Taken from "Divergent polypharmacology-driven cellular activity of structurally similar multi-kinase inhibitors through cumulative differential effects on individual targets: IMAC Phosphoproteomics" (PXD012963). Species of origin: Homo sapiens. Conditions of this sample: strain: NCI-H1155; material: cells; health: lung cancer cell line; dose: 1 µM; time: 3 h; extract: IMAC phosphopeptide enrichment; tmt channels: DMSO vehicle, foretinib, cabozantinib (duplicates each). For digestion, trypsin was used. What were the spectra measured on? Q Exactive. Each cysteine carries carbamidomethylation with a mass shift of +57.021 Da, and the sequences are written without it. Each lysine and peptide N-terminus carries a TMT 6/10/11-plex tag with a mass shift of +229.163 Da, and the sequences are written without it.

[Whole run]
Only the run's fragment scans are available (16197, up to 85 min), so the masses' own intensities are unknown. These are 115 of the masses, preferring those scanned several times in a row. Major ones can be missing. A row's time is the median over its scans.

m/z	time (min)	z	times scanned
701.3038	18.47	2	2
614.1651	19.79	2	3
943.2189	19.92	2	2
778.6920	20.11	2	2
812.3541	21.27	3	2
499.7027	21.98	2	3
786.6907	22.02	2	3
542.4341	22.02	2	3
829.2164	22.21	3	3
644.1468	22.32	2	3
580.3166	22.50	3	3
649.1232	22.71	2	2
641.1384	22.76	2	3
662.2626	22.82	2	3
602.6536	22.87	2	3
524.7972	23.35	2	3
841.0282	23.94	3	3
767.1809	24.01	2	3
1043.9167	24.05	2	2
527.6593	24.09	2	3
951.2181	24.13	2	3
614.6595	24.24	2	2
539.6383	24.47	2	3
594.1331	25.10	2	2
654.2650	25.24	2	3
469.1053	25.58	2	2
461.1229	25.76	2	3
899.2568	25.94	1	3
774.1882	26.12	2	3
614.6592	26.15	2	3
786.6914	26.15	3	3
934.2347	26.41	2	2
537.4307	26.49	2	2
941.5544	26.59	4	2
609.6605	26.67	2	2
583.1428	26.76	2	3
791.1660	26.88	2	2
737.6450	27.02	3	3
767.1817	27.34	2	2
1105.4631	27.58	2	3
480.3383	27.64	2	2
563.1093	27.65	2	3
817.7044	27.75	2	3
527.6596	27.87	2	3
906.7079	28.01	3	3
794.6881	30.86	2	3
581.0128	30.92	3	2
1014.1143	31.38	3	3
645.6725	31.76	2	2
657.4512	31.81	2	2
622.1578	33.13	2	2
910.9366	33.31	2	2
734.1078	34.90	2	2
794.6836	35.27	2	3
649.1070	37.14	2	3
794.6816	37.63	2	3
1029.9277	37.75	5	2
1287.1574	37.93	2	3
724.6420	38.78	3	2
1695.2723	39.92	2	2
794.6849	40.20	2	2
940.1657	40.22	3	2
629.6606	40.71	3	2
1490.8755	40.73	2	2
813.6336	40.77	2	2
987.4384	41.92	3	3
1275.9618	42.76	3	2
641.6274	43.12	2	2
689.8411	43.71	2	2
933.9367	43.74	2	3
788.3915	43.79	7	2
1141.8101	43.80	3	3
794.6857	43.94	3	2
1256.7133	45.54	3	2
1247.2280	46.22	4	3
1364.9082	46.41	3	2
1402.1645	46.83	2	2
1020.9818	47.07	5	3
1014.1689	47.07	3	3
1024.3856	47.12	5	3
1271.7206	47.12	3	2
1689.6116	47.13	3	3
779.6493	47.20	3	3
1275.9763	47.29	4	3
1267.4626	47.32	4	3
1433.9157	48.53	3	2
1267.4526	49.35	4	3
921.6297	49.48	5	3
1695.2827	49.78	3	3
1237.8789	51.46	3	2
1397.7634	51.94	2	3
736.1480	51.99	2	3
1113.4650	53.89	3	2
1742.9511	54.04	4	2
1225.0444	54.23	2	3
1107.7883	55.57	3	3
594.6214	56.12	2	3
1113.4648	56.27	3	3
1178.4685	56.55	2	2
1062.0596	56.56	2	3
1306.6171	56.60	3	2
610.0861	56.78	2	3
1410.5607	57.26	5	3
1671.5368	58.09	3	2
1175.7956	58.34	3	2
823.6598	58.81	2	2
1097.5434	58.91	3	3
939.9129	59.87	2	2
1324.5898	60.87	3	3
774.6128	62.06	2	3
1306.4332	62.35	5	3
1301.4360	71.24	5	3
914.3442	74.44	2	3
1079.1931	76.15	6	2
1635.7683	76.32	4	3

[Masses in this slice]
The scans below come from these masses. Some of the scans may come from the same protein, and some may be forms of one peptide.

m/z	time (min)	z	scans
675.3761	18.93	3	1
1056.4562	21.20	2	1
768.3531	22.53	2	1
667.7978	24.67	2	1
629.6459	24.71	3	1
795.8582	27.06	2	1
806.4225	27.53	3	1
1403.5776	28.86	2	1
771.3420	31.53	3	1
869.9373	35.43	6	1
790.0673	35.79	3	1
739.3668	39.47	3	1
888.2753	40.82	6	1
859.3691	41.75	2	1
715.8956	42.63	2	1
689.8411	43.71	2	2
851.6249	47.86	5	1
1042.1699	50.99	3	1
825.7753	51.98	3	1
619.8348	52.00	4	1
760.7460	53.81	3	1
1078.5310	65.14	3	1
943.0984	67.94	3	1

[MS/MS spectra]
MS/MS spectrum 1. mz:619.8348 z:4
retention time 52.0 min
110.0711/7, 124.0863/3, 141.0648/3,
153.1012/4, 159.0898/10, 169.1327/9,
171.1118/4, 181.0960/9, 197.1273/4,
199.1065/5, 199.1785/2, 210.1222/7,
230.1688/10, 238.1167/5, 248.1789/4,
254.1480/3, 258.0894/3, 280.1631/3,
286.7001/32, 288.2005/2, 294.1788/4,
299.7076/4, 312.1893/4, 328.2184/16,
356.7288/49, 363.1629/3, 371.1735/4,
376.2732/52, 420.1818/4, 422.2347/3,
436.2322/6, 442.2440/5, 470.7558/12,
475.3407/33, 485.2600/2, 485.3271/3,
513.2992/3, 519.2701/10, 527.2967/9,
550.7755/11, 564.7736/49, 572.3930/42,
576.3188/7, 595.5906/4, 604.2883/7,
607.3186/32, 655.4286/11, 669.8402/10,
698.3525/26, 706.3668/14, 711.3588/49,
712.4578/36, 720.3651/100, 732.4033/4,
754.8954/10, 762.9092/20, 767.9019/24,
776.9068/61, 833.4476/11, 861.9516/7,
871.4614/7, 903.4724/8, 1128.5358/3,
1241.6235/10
Peak identities:
int. PV-CO: 169.1327
int. IG: 171.1118
int. PT-H2O: 181.0960
int. PV: 197.1273
int. PT: 199.1065
intact tag: 230.1688
int. CP: 258.0894
y3^2: 286.7001
int. IPT-H2O: 294.1788
int. IPT: 312.1893
y4-H3PO4^2: 328.2184
y5-H3PO4^2: 356.7288
int. CPL: 371.1735
y1: 376.2732
b5^2: 436.2322
y2: 475.3407
b7^2: 564.7736
y3: 572.3930
y4-H3PO4: 655.4286
b9^2: 669.8402
b10-H2O^2: 711.3588
b10^2: 720.3651
b11-H2O^2: 767.9019
b11^2: 776.9068
b12^2: 833.4476
b13^2: 861.9516
b5: 871.4614
b14-H3PO4^2: 903.4724
b7: 1128.5358
b8: 1241.6235
Peptide call: DRCPLPCIPTLIGT[+79.9663]PVK with an M+1 precursor (confidence 0.99)
From: Rac GTPase-activating protein 1 (RACGAP1, Q9H0H5)

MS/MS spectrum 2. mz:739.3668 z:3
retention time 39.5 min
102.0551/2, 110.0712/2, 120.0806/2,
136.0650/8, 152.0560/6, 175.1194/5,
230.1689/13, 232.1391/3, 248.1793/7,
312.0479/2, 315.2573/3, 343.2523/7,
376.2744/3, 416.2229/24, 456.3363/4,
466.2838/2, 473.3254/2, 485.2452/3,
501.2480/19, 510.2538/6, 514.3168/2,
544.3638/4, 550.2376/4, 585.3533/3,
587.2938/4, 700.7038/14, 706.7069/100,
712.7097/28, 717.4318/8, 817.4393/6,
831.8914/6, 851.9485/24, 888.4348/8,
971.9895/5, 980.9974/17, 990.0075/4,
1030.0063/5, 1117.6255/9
Peak identities:
y1: 175.1194
intact tag: 230.1689
y2: 232.1391
a1: 315.2573
b1: 343.2523
y4: 416.2229
b2: 456.3363
y5-H3PO4: 485.2452
y9-H3PO4^2: 501.2480
y9^2: 550.2376
p-H3PO4^3: 706.7069
b5: 717.4318
b13^2: 817.4393
y16-H3PO4^2: 831.8914
b14-H3PO4^2: 851.9485
y17-H3PO4^2: 888.4348
b9: 1117.6255
Peptide call: LLSSSLTADCSLRS[+79.9663]PSGR (confidence 0.85); or another sequence or form (confidence 0.15)
From: N-alpha-acetyltransferase 30 (NAA30, Q147X3)

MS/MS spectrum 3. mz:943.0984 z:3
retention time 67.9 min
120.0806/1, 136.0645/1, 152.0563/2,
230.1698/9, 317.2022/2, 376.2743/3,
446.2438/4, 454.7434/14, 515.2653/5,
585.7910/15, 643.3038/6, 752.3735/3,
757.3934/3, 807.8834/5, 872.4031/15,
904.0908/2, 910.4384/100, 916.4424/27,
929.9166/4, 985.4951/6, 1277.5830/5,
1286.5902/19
Peak identities:
immonium F: 120.0806
intact tag: 230.1698
b1: 317.2022
y1: 376.2743
b2: 446.2438
y5^2: 454.7434
b3-H3PO4: 515.2653
y7^2: 585.7910
y8^2: 643.3038
y4: 752.3735
b5-H3PO4: 757.3934
y11^2: 807.8834
y12^2: 872.4031
y13^2: 929.9166
b7-H3PO4: 985.4951
Peptide call: SES[+79.9663]ELIDELSEDFDRSECK with an M+1 precursor (confidence 0.99)
From: Calpastatin (CAST, P20810)

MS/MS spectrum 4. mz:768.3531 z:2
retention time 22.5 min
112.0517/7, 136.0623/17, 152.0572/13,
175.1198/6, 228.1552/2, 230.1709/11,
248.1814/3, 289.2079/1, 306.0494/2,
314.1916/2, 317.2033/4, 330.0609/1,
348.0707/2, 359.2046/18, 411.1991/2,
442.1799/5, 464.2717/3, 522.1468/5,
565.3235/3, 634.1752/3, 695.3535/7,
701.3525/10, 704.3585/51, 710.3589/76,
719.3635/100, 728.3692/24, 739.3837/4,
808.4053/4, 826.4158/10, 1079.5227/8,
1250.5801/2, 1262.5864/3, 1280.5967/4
Peak identities:
y1: 175.1198
intact tag: 230.1709
a1: 289.2079
b1: 317.2033
y3: 359.2046
b2: 464.2717
b3: 565.3235
p-H3PO4^2: 719.3635
b5: 739.3837
b6-H2O: 808.4053
b6: 826.4158
b9-H3PO4: 1079.5227
Peptide call: SFTSSSPSS[+79.9663]PSR (confidence 0.85); or SFTSSSPS[+79.9663]SPSR (confidence 0.10)
The site of the modification is ambiguous.
From: Isoform 9 of Sorbin and SH3 domain-containing protein 2 (SORBS2, O94875-9) (or a close relative)

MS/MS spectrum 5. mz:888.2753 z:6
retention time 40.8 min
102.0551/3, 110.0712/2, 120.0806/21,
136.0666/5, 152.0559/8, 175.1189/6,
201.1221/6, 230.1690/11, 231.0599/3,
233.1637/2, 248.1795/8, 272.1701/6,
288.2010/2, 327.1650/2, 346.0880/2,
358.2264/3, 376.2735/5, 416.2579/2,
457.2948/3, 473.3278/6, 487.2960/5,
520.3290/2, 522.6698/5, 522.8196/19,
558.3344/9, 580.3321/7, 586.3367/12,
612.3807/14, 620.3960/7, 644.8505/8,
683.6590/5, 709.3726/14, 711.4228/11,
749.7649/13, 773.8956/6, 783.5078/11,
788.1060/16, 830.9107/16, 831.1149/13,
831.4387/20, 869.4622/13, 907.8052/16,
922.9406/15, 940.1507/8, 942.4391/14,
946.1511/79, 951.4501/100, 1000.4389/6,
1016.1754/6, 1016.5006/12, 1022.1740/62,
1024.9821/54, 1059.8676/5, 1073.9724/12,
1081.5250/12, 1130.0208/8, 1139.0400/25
Peak identities:
immonium E: 102.0551
immonium F: 120.0806
y1: 175.1189
intact tag: 230.1690
int. DD: 231.0599
y2: 288.2010
int. DDD: 346.0880
b1: 358.2264
y3: 416.2579
b2: 457.2948
y4: 487.2960
b8^3: 522.6698
y7^2: 522.8196
y5: 558.3344
y8^2: 580.3321
b3: 586.3367
b11^3: 612.3807
y9^2: 644.8505
y10^2: 709.3726
b14^3: 711.4228
b15^3: 749.7649
y11^2: 773.8956
b16^3: 788.1060
y12^2: 830.9107
b17^3: 831.1149
b18^3: 869.4622
b19^3: 907.8052
y14-H3PO4^2: 922.9406
b20^3: 946.1511
y15-H3PO4^2: 951.4501
y15^2: 1000.4389
b22^3: 1022.1740
y16-H3PO4^2: 1024.9821
b23^3: 1059.8676
y16^2: 1073.9724
y17-H3PO4^2: 1081.5250
y18-H3PO4^2: 1139.0400
Peptide call: QVEPPAKKPATPAEDDEDDDIDLFGS[+79.9663]DNEEEDKEAAQLR with an M+1 precursor (confidence 0.98)
From: Isoform 2 of Elongation factor 1-delta (EEF1D, P29692-2) (or a close relative)

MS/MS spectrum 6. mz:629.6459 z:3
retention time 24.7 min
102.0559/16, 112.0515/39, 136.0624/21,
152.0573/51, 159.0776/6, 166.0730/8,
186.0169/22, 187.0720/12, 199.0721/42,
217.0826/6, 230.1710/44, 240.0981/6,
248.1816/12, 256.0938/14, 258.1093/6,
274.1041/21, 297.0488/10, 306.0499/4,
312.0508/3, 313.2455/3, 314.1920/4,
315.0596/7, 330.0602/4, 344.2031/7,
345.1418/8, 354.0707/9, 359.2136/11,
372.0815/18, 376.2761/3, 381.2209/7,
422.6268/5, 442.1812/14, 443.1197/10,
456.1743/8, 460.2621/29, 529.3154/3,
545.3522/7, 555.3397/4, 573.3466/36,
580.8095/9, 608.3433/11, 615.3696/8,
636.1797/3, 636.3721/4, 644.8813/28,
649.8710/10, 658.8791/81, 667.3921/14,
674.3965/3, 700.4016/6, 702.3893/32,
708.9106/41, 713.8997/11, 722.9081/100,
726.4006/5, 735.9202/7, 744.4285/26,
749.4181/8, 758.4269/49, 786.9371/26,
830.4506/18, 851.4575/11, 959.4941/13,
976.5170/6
Peak identities:
immonium E: 102.0559
int. GE-CO: 159.0776
y1: 186.0169
int. GE: 187.0720
y2-H3PO4: 217.0826
intact tag: 230.1710
int. EQ-H2O: 240.0981
int. EQ: 258.1093
y3-H3PO4: 274.1041
y2-H2O: 297.0488
y2: 315.0596
y4-H3PO4: 345.1418
y3-H2O: 354.0707
b1: 359.2136
y3: 372.0815
y4: 443.1197
b2: 460.2621
a3: 545.3522
b3-H2O: 555.3397
b3: 573.3466
int. QEK: 615.3696
b7-H2O^2: 649.8710
b7^2: 658.8791
a4: 674.3965
b4: 702.3893
b8-H2O^2: 713.8997
b8^2: 722.9081
b9-H2O^2: 749.4181
b9^2: 758.4269
b10^2: 786.9371
b5: 830.4506
b11^2: 851.4575
b6: 959.4941
Peptide call: ETIEQEKQAGES[+79.9663] (confidence 0.99)
From: Thymosin beta-4 (TMSB4X, P62328)

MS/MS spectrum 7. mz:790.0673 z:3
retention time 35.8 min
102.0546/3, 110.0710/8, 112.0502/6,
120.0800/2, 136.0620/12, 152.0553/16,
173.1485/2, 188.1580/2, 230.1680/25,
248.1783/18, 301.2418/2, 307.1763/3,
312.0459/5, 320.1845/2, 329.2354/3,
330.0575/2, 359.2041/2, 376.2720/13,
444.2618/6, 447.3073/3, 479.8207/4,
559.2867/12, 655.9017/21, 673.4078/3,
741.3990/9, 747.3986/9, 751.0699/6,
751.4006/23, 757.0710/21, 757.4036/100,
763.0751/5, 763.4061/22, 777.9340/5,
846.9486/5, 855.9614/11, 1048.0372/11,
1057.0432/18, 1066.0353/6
Peak identities:
immonium E: 102.0546
immonium F: 120.0800
intact tag: 230.1680
a1: 301.2418
b1: 329.2354
y1: 376.2720
b2: 444.2618
b3: 559.2867
y7^2: 655.9017
p-H3PO4^3: 757.0710
p-H3PO4^3+i: 757.4036
y9^2: 777.9340
y11-H3PO4^2: 855.9614
Peptide call: VDDSS[+79.9663]EDKTEFTVK with an M+1 precursor (confidence 0.55); or VDDS[+79.9663]SEDKTEFTVK with an M+1 precursor (confidence 0.25); or another sequence or form (confidence 0.20)
The site of the modification is ambiguous.
From: Alanine--tRNA ligase, cytoplasmic (AARS1, P49588), if the peptide is right

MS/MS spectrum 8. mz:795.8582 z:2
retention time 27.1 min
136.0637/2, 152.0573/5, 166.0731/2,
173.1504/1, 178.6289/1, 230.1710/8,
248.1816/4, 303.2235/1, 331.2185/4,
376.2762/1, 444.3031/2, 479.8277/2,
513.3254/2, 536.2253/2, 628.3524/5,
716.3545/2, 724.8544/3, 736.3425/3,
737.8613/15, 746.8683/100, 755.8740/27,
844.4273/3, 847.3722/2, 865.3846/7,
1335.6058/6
Peak identities:
intact tag: 230.1710
a1: 303.2235
b1: 331.2185
b2: 444.3031
b3-H3PO4: 513.3254
y4: 536.2253
b4-H3PO4: 628.3524
y6: 736.3425
p-H3PO4^2: 746.8683
b6-H3PO4: 844.4273
y7-H2O: 847.3722
y7: 865.3846
Peptide call: TLS[+79.9663]DESICSNR (confidence 0.99)
From: Signal-induced proliferation-associated 1-like protein 2 (SIPA1L2, Q9P2F8)

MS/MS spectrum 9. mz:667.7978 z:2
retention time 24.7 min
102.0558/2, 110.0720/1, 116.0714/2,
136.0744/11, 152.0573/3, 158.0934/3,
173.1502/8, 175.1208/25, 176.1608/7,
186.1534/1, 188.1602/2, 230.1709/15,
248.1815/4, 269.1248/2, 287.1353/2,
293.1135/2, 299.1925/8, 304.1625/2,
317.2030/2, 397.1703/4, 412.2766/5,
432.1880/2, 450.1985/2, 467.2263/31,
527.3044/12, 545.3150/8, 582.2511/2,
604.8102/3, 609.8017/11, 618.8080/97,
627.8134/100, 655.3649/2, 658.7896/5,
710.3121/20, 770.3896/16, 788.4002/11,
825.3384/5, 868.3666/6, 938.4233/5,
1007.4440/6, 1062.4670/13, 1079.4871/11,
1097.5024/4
Peak identities:
immonium E: 102.0558
immonium Y: 136.0744
y1-NH3: 158.0934
y1: 175.1208
intact tag: 230.1709
y2-NH3: 287.1353
int. YE: 293.1135
y2: 304.1625
b1: 397.1703
b2-H3PO4: 412.2766
y3-NH3: 450.1985
y3: 467.2263
b3-H3PO4: 527.3044
y4: 582.2511
p-H3PO4^2: 618.8080
b4-H3PO4: 655.3649
p-H2O^2: 658.7896
y5: 710.3121
b5-H3PO4: 770.3896
y6: 825.3384
b5: 868.3666
y7: 938.4233
Peptide call: S[+79.9663]IDQDYER (confidence 0.99)
From: Tight junction protein 2 (TJP2, Q9UDY2)

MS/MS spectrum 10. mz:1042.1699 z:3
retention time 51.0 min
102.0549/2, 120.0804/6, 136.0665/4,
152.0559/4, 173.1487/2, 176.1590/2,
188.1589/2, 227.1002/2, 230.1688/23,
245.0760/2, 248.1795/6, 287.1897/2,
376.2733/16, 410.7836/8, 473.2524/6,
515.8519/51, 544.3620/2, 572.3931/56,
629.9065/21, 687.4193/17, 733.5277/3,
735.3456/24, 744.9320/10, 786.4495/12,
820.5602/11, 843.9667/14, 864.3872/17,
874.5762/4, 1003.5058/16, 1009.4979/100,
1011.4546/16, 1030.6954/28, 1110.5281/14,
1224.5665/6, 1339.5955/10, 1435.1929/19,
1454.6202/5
Peak identities:
immonium E: 102.0549
immonium F: 120.0804
intact tag: 230.1688
int. DE: 245.0760
b1: 287.1897
y1: 376.2733
y3^2: 410.7836
b3: 473.2524
y5^2: 515.8519
y6^2: 572.3931
y7^2: 629.9065
y8^2: 687.4193
y2: 733.5277
b5: 735.3456
y9^2: 744.9320
y10-H3PO4^2: 786.4495
y3: 820.5602
y11-H3PO4^2: 843.9667
b6: 864.3872
b7: 1011.4546
y5: 1030.6954
b8: 1110.5281
b9: 1224.5665
b10: 1339.5955
b11: 1454.6202
Peptide call: GGEFDEFVNDDT[+79.9663]DDDLPISKK with an M+1 precursor (confidence 0.99)
From: RNA polymerase-associated protein CTR9 homolog (CTR9, Q6PD62)

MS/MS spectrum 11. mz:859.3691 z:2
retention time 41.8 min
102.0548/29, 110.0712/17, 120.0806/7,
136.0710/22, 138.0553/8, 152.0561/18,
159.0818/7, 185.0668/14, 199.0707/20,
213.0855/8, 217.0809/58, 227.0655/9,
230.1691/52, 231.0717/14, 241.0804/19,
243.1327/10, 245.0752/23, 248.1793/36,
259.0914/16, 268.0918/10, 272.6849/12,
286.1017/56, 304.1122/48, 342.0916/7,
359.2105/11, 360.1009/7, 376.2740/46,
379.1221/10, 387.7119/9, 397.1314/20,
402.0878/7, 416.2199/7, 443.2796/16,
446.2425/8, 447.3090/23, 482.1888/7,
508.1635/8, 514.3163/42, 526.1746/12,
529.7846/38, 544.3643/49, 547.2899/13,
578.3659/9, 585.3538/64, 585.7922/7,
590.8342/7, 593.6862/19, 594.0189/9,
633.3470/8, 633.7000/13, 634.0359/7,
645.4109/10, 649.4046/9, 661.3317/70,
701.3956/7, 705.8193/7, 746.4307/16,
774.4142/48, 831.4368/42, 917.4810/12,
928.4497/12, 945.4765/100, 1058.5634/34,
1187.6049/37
Peak identities:
immonium E: 102.0548
y2-H3PO4: 217.0809
intact tag: 230.1691
y3-H3PO4: 304.1122
b1: 359.2105
y3: 402.0878
b2: 446.2425
b3: 547.2899
b4: 661.3317
b5: 774.4142
b6: 831.4368
a7: 917.4810
b7-NH3: 928.4497
b7: 945.4765
b8: 1058.5634
b9: 1187.6049
Peptide call: ESTNLGNLEESS[+79.9663]E (confidence 0.98)
From: Rab proteins geranylgeranyltransferase component A 1 (CHM, P24386)

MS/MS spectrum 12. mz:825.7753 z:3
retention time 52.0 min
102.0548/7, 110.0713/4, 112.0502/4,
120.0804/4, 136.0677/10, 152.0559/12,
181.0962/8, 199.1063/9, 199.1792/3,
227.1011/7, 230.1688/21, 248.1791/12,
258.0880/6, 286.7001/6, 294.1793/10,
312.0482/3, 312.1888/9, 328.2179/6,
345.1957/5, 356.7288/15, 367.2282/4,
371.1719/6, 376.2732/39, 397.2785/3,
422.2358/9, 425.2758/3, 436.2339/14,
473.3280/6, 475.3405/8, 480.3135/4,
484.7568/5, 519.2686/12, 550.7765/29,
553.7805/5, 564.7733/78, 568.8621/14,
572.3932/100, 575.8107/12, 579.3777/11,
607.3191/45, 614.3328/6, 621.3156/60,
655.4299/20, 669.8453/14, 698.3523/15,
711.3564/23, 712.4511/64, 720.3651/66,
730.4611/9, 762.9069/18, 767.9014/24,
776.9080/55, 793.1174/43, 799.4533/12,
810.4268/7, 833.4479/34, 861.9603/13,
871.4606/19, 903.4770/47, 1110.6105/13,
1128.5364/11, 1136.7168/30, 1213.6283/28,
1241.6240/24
Peak identities:
int. PT-H2O: 181.0962
int. PT: 199.1063
intact tag: 230.1688
int. CP: 258.0880
y3^2: 286.7001
int. IPT-H2O: 294.1793
int. IPT: 312.1888
y4-H3PO4^2: 328.2179
b1: 345.1957
y5-H3PO4^2: 356.7288
int. CPL: 371.1719
y1: 376.2732
int. IPTL: 425.2758
b5^2: 436.2339
y2: 475.3405
b6^2: 484.7568
b7^2: 564.7733
y9-H3PO4^2: 568.8621
y3: 572.3932
b8^2: 621.3156
y4-H3PO4: 655.4299
b9^2: 669.8453
b10-H2O^2: 711.3564
y5-H3PO4: 712.4511
b10^2: 720.3651
b11-H2O^2: 767.9014
b11^2: 776.9080
p-H3PO4^3: 793.1174
y5: 810.4268
b12^2: 833.4479
b13^2: 861.9603
b5: 871.4606
b14-H3PO4^2: 903.4770
b7: 1128.5364
y9-H3PO4: 1136.7168
a8: 1213.6283
b8: 1241.6240
Peptide call: DRCPLPCIPTLIGT[+79.9663]PVK (confidence 0.99)
From: Rac GTPase-activating protein 1 (RACGAP1, Q9H0H5)

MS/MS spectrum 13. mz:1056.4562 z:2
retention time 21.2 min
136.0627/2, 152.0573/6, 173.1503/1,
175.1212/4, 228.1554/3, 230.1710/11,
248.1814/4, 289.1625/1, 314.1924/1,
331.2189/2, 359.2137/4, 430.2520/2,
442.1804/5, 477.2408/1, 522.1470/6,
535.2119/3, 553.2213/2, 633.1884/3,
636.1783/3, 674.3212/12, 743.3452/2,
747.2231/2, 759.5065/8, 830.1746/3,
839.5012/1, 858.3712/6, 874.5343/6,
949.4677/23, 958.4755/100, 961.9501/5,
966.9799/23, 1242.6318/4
Peak identities:
y1: 175.1212
intact tag: 230.1710
a1: 331.2189
b1: 359.2137
b2: 430.2520
b4: 674.3212
b5-H3PO4: 743.3452
y4: 759.5065
b6-H3PO4: 858.3712
y5: 874.5343
Peptide call: EAEDS[+79.9663]DS[+79.9663]DDNIKR (confidence 0.99)
From: Protein IWS1 homolog (IWS1, Q96ST2)

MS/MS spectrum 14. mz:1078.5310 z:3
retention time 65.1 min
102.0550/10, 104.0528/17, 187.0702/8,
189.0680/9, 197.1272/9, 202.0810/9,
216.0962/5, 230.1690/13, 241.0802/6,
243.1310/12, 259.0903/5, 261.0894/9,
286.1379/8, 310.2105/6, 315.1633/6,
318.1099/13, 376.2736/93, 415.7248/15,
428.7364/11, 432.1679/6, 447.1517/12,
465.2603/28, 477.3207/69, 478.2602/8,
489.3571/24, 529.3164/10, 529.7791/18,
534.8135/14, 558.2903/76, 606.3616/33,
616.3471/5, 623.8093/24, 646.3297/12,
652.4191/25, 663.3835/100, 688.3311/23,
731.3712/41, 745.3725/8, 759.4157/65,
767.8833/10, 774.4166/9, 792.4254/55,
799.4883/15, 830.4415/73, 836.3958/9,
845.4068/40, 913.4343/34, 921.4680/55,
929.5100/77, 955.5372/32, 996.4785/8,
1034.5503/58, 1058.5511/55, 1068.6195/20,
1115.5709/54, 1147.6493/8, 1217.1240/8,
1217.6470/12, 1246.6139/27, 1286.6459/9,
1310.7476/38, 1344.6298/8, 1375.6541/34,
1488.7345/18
Peak identities:
immonium E: 102.0550
intact tag: 230.1690
int. IPV: 310.2105
int. SNI: 315.1633
y1: 376.2736
y2: 489.3571
b4: 646.3297
y3: 652.4191
b5: 759.4157
y4: 799.4883
y13-H3PO4^2: 913.4343
b7: 955.5372
b8: 1068.6195
b10: 1310.7476
Peptide call: NTSNIPVILEPETEES[+79.9663]ENEFYIK (confidence 0.70); or NTSNIPVILEPET[+79.9663]EESENEFYIK (confidence 0.20)
The site of the modification is ambiguous.
From: Mis18-binding protein 1 (MIS18BP1, Q6P0N0)

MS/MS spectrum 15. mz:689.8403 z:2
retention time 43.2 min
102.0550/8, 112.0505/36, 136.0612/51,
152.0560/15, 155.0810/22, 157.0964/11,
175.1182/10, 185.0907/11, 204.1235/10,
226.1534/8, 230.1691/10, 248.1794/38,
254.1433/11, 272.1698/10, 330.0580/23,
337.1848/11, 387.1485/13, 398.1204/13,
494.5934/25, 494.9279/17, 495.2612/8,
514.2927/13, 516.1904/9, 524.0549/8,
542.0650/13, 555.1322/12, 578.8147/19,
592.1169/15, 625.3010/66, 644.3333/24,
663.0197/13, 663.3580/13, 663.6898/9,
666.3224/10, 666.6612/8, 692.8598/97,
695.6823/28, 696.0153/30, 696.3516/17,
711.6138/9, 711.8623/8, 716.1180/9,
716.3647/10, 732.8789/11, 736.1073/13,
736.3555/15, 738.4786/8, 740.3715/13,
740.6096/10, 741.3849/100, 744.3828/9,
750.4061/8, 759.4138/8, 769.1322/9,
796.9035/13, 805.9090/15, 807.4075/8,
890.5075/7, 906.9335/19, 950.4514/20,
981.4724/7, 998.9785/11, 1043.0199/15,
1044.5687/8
Peak identities: none
Peptide call: none found

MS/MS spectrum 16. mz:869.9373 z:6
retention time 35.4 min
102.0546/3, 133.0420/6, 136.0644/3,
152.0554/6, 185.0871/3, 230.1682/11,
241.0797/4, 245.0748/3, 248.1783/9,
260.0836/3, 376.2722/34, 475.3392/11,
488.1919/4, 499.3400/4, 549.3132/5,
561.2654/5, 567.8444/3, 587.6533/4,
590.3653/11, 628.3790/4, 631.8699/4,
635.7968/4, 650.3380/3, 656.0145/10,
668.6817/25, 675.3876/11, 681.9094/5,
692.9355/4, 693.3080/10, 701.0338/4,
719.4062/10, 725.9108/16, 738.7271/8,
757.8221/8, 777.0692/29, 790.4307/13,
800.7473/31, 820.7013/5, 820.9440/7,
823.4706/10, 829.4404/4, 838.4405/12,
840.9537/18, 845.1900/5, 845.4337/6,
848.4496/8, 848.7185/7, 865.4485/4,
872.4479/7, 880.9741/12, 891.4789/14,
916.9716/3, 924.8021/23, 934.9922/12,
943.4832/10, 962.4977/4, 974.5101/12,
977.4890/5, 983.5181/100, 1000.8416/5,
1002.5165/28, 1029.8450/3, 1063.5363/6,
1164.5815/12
Peak identities:
immonium E: 102.0546
immonium C(cam): 133.0420
intact tag: 230.1682
int. ED: 245.0748
int. SGD: 260.0836
y1: 376.2722
b9^3: 549.3132
b3: 561.2654
y6^2: 567.8444
b10^3: 587.6533
y7^2: 631.8699
y14^3: 656.0145
b12^3: 668.6817
y8^2: 675.3876
b6^2: 681.9094
b13^3: 701.0338
y9^2: 725.9108
b14^3: 738.7271
b15^3: 777.0692
y10^2: 790.4307
b16^3: 800.7473
b9^2: 823.4706
b17^3: 838.4405
y11^2: 840.9537
b10^2: 880.9741
y12^2: 891.4789
b20^3: 924.8021
y13^2: 934.9922
b21^3: 962.4977
y14-H2O^2: 974.5101
y14^2: 983.5181
b22^3: 1000.8416
b12^2: 1002.5165
b23^3: 1029.8450
y15^2: 1063.5363
Peptide call: SEDSKKPADDQDPIDALSGDLDSCPSTTETSQNTAKDK with an M+2 precursor (confidence 0.98)
From: Calpastatin (CAST, P20810)

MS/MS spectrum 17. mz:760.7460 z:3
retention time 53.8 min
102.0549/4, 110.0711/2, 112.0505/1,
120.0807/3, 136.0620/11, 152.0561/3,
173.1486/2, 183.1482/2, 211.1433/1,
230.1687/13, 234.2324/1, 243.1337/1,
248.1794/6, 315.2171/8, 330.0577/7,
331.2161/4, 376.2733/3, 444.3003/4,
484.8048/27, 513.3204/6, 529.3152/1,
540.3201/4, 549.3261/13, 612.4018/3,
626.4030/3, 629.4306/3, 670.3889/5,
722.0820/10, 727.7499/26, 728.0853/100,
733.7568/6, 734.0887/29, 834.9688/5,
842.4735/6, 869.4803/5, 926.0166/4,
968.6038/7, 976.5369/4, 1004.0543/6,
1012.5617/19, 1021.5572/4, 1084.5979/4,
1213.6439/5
Peak identities:
immonium E: 102.0549
intact tag: 230.1687
y3^2: 315.2171
b1: 331.2161
b2: 444.3003
y6^2: 484.8048
b3-H3PO4: 513.3204
y7-H2O^2: 540.3201
y7^2: 549.3261
y3-NH3: 612.4018
b4-H3PO4: 626.4030
y3: 629.4306
y9^2: 670.3889
p-H3PO4^3: 727.7499
p-H3PO4^3+i: 728.0853
y12^2: 834.9688
b6-H3PO4: 842.4735
y13-H3PO4^2: 869.4803
y14-H3PO4^2: 926.0166
y6: 968.6038
b8-H3PO4: 1084.5979
b9-H3PO4: 1213.6439
Peptide call: TLS[+79.9663]ISELEEPLEPKR with an M+1 precursor (confidence 0.98)
From: XK-related protein 5 (XKR5, Q6UX68)

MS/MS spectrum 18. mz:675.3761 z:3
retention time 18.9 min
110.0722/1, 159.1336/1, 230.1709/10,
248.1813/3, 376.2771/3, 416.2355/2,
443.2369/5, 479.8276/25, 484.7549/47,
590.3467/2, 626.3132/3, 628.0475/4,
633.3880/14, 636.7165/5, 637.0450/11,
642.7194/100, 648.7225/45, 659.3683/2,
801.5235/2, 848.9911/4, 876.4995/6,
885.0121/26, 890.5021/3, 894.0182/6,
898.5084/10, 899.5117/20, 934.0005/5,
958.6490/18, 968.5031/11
Peak identities:
intact tag: 230.1709
y1: 376.2771
b2: 416.2355
b6^2: 443.2369
y4^2: 479.8276
b7-H3PO4^2: 484.7549
p-H3PO4^3: 642.7194
b4: 659.3683
y4: 958.6490
b7-H3PO4: 968.5031
Peptide call: GESRPET[+79.9663]PKQK (confidence 0.99)
From: Nipped-B-like protein (NIPBL, Q6KC79)

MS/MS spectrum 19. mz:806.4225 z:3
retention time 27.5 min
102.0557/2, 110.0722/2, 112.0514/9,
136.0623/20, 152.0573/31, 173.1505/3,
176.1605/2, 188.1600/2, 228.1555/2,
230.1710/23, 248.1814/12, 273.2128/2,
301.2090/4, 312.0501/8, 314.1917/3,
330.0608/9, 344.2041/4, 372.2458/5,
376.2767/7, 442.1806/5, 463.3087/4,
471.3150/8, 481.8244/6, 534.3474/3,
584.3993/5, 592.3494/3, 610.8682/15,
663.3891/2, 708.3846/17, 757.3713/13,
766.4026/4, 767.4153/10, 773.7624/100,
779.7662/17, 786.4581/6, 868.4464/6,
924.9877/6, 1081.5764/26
Peak identities:
immonium E: 102.0557
intact tag: 230.1710
a1: 273.2128
b1: 301.2090
b2: 372.2458
y1: 376.2767
b3: 471.3150
y5^2: 481.8244
y3: 534.3474
b4: 584.3993
y7^2: 610.8682
y10-H3PO4^2: 767.4153
p-H3PO4^3: 773.7624
b6: 786.4581
y12-H3PO4^2: 868.4464
y13-H3PO4^2: 924.9877
Peptide call: AAVLSDS[+79.9663]EDEEKASAK (confidence 0.98)
From: Protein IWS1 homolog (IWS1, Q96ST2)

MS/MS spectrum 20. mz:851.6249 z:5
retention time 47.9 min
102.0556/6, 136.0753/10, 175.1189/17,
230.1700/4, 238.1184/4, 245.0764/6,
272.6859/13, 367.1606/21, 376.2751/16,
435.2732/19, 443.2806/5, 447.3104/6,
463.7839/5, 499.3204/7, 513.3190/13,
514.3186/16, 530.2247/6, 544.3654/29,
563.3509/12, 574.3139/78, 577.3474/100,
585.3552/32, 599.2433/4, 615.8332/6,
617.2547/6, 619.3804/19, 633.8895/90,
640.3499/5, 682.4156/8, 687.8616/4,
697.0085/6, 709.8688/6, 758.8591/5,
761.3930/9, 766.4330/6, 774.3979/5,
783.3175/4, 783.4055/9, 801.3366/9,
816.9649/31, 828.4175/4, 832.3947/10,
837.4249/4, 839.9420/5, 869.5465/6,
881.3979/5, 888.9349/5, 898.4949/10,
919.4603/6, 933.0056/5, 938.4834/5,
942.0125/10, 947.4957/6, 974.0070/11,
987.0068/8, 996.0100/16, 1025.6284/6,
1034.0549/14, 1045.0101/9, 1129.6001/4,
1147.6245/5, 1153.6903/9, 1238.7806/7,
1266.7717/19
Peak identities:
immonium Y: 136.0753
y1: 175.1189
intact tag: 230.1700
int. PPGD: 367.1606
b6^2: 435.2732
b7^2: 463.7839
b8^2: 513.3190
int. PPGDY: 530.2247
y10^2: 574.3139
b9^2: 577.3474
y11-H3PO4^2: 615.8332
int. PPGDYS: 617.2547
b10^2: 633.8895
b11^2: 682.4156
y19^3: 697.0085
y13-H3PO4^2: 709.8688
y13^2: 758.8591
y14-H3PO4^2: 783.4055
b14^2: 816.9649
y14^2: 832.3947
y15-H3PO4^2: 839.9420
b6: 869.5465
y15^2: 888.9349
b15^2: 898.4949
b16-H2O^2: 933.0056
b16^2: 942.0125
y18-H3PO4^2: 947.4957
b8: 1025.6284
b18-H3PO4^2: 1034.0549
y19^2: 1045.0101
y10-H2O: 1129.6001
y10: 1147.6245
b9: 1153.6903
a10: 1238.7806
b10: 1266.7717
Peptide call: RVVLGDGVQLPPGDYSTT[+79.9663]PGGTLFSTT[+79.9663]PGGTRIIYDR with an M+1 precursor (confidence 0.75); or RVVLGDGVQLPPGDYS[+79.9663]TTPGGTLFSTT[+79.9663]PGGTRIIYDR with an M+1 precursor (confidence 0.05); or another sequence or form (confidence 0.20)
The site of the modification is ambiguous.
From: Eukaryotic translation initiation factor 4E-binding protein 1 (EIF4EBP1, Q13541), if the peptide is right

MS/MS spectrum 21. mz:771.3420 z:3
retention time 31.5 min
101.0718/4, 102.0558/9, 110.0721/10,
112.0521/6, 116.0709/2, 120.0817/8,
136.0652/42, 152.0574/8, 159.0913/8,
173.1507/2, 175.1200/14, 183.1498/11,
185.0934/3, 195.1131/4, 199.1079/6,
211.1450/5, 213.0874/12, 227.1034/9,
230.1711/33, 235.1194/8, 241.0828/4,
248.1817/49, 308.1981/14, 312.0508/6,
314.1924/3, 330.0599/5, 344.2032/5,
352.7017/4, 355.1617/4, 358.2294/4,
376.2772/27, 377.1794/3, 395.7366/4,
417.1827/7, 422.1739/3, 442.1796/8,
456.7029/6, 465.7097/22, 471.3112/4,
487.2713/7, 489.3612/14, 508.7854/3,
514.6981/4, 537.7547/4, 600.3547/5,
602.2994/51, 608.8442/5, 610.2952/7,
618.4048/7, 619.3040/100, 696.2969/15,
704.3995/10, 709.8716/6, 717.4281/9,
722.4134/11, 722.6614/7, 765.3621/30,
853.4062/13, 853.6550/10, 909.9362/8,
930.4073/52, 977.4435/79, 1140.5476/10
Peak identities:
immonium E: 102.0558
immonium H: 110.0721
y1: 175.1200
int. PI-CO: 183.1498
int. PD-CO: 185.0934
int. PP: 195.1131
int. PI: 211.1450
int. PD: 213.0874
intact tag: 230.1711
int. PH: 235.1194
int. PPI: 308.1981
b2: 358.2294
y3: 377.1794
y7-H3PO4^2: 417.1827
y8-H3PO4^2: 465.7097
b3: 487.2713
y8^2: 514.6981
b4: 602.2994
y11-H3PO4^2: 619.3040
y6-H3PO4: 696.2969
b5: 765.3621
y8-H3PO4: 930.4073
b7: 977.4435
y10-H3PO4: 1140.5476
Peptide call: GAEDYPDPPIPHS[+79.9663]YSSDR (confidence 0.50); or GAEDYPDPPIPHSYS[+79.9663]SDR (confidence 0.40)
The site of the modification is ambiguous.
From: Isoform 9 of Sorbin and SH3 domain-containing protein 2 (SORBS2, O94875-9) (or a close relative)

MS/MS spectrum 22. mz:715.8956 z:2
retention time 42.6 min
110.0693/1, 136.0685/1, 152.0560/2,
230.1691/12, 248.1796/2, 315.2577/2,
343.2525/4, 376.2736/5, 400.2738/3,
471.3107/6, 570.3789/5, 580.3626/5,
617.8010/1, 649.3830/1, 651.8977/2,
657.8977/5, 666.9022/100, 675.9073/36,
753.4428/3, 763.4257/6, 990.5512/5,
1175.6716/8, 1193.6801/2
Peak identities:
intact tag: 230.1691
a1: 315.2577
b1: 343.2525
y1: 376.2736
b2: 400.2738
b3: 471.3107
b4: 570.3789
y3: 580.3626
y4-H3PO4: 649.3830
p-H3PO4^2: 666.9022
b7-H3PO4: 753.4428
y6-H3PO4: 763.4257
y9-H3PO4: 990.5512
Peptide call: LGAVGGS[+79.9663]GFK (confidence 0.99)
From: Elongator complex protein 1 (ELP1, O95163)

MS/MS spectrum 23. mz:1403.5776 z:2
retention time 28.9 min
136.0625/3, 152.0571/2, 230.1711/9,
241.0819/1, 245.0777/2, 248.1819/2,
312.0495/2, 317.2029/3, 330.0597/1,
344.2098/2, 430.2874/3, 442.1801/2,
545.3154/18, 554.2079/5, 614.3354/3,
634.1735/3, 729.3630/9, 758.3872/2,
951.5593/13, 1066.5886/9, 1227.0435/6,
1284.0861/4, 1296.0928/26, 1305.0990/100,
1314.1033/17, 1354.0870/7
Peak identities:
intact tag: 230.1711
b1: 317.2029
b2: 430.2874
b3: 545.3154
b4-H3PO4: 614.3354
b5-H3PO4: 729.3630
y5: 951.5593
y6: 1066.5886
Peptide call: SLDS[+79.9663]DES[+79.9663]EDEEDDYQQKR (confidence 0.90)
From: 28 kDa heat- and acid-stable phosphoprotein (PDAP1, Q13442)

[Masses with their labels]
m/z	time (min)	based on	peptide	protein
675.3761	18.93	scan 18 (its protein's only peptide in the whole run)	GESRPET[+79.9663]PKQK	NIPBL (rests on one peptide)
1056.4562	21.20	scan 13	EAEDS[+79.9663]DS[+79.9663]DDNIKR	IWS1
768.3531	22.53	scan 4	SFTSSSPSS[+79.9663]PSR (site uncertain)	SORBS2 (or a close relative)
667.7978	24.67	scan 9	S[+79.9663]IDQDYER	TJP2
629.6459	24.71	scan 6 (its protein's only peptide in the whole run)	ETIEQEKQAGES[+79.9663]	TMSB4X (rests on one peptide)
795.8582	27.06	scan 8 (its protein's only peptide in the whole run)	TLS[+79.9663]DESICSNR	SIPA1L2 (rests on one peptide)
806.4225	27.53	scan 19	AAVLSDS[+79.9663]EDEEKASAK	IWS1
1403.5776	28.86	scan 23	SLDS[+79.9663]DES[+79.9663]EDEEDDYQQKR	PDAP1
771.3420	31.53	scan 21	GAEDYPDPPIPHS[+79.9663]YSSDR (site uncertain)	SORBS2 (or a close relative)
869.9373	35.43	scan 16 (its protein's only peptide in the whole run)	SEDSKKPADDQDPIDALSGDLDSCPSTTETSQNTAKDK with an M+2 precursor	CAST (rests on one peptide)
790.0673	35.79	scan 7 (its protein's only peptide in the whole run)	VDDSS[+79.9663]EDKTEFTVK with an M+1 precursor (uncertain)	AARS1, if the peptide is right (rests on one peptide)
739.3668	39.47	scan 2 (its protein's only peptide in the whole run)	LLSSSLTADCSLRS[+79.9663]PSGR	NAA30 (rests on one peptide)
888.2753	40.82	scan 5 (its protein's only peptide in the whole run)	QVEPPAKKPATPAEDDEDDDIDLFGS[+79.9663]DNEEEDKEAAQLR with an M+1 precursor	EEF1D (or a close relative) (rests on one peptide)
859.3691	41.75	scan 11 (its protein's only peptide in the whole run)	ESTNLGNLEESS[+79.9663]E	CHM (rests on one peptide)
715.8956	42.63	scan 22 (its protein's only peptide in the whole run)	LGAVGGS[+79.9663]GFK	ELP1 (rests on one peptide)
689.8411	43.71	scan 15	no label	-
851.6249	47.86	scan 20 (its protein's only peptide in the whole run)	RVVLGDGVQLPPGDYSTT[+79.9663]PGGTLFSTT[+79.9663]PGGTRIIYDR with an M+1 precursor (uncertain)	EIF4EBP1, if the peptide is right (rests on one peptide)
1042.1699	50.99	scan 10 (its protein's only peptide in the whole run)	GGEFDEFVNDDT[+79.9663]DDDLPISKK with an M+1 precursor	CTR9 (rests on one peptide)
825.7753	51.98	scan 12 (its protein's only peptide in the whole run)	DRCPLPCIPTLIGT[+79.9663]PVK	RACGAP1 (rests on one peptide)
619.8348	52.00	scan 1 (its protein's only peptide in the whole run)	DRCPLPCIPTLIGT[+79.9663]PVK with an M+1 precursor	RACGAP1 (rests on one peptide)
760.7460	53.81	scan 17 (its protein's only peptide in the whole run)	TLS[+79.9663]ISELEEPLEPKR with an M+1 precursor	XKR5 (rests on one peptide)
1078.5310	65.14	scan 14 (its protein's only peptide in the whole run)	NTSNIPVILEPETEES[+79.9663]ENEFYIK (site uncertain)	MIS18BP1 (rests on one peptide)
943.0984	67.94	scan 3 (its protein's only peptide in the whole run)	SES[+79.9663]ELIDELSEDFDRSECK with an M+1 precursor	CAST (rests on one peptide)

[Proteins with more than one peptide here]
- Scans 3 and 16: 2 peptides of Calpastatin (CAST, P20810). These scans cover residues 364-382 and 638-675 of its 708 residues.
- Scans 4 and 21: 2 peptides of Isoform 9 of Sorbin and SH3 domain-containing protein 2 (SORBS2, O94875-9). These scans cover residues 365-376 and 547-564 of its 644 residues. Each could also come from a close relative.
- Scans 13 and 19: 2 peptides of Protein IWS1 homolog (IWS1, Q96ST2). These scans cover residues 394-409 and 507-519 of its 819 residues.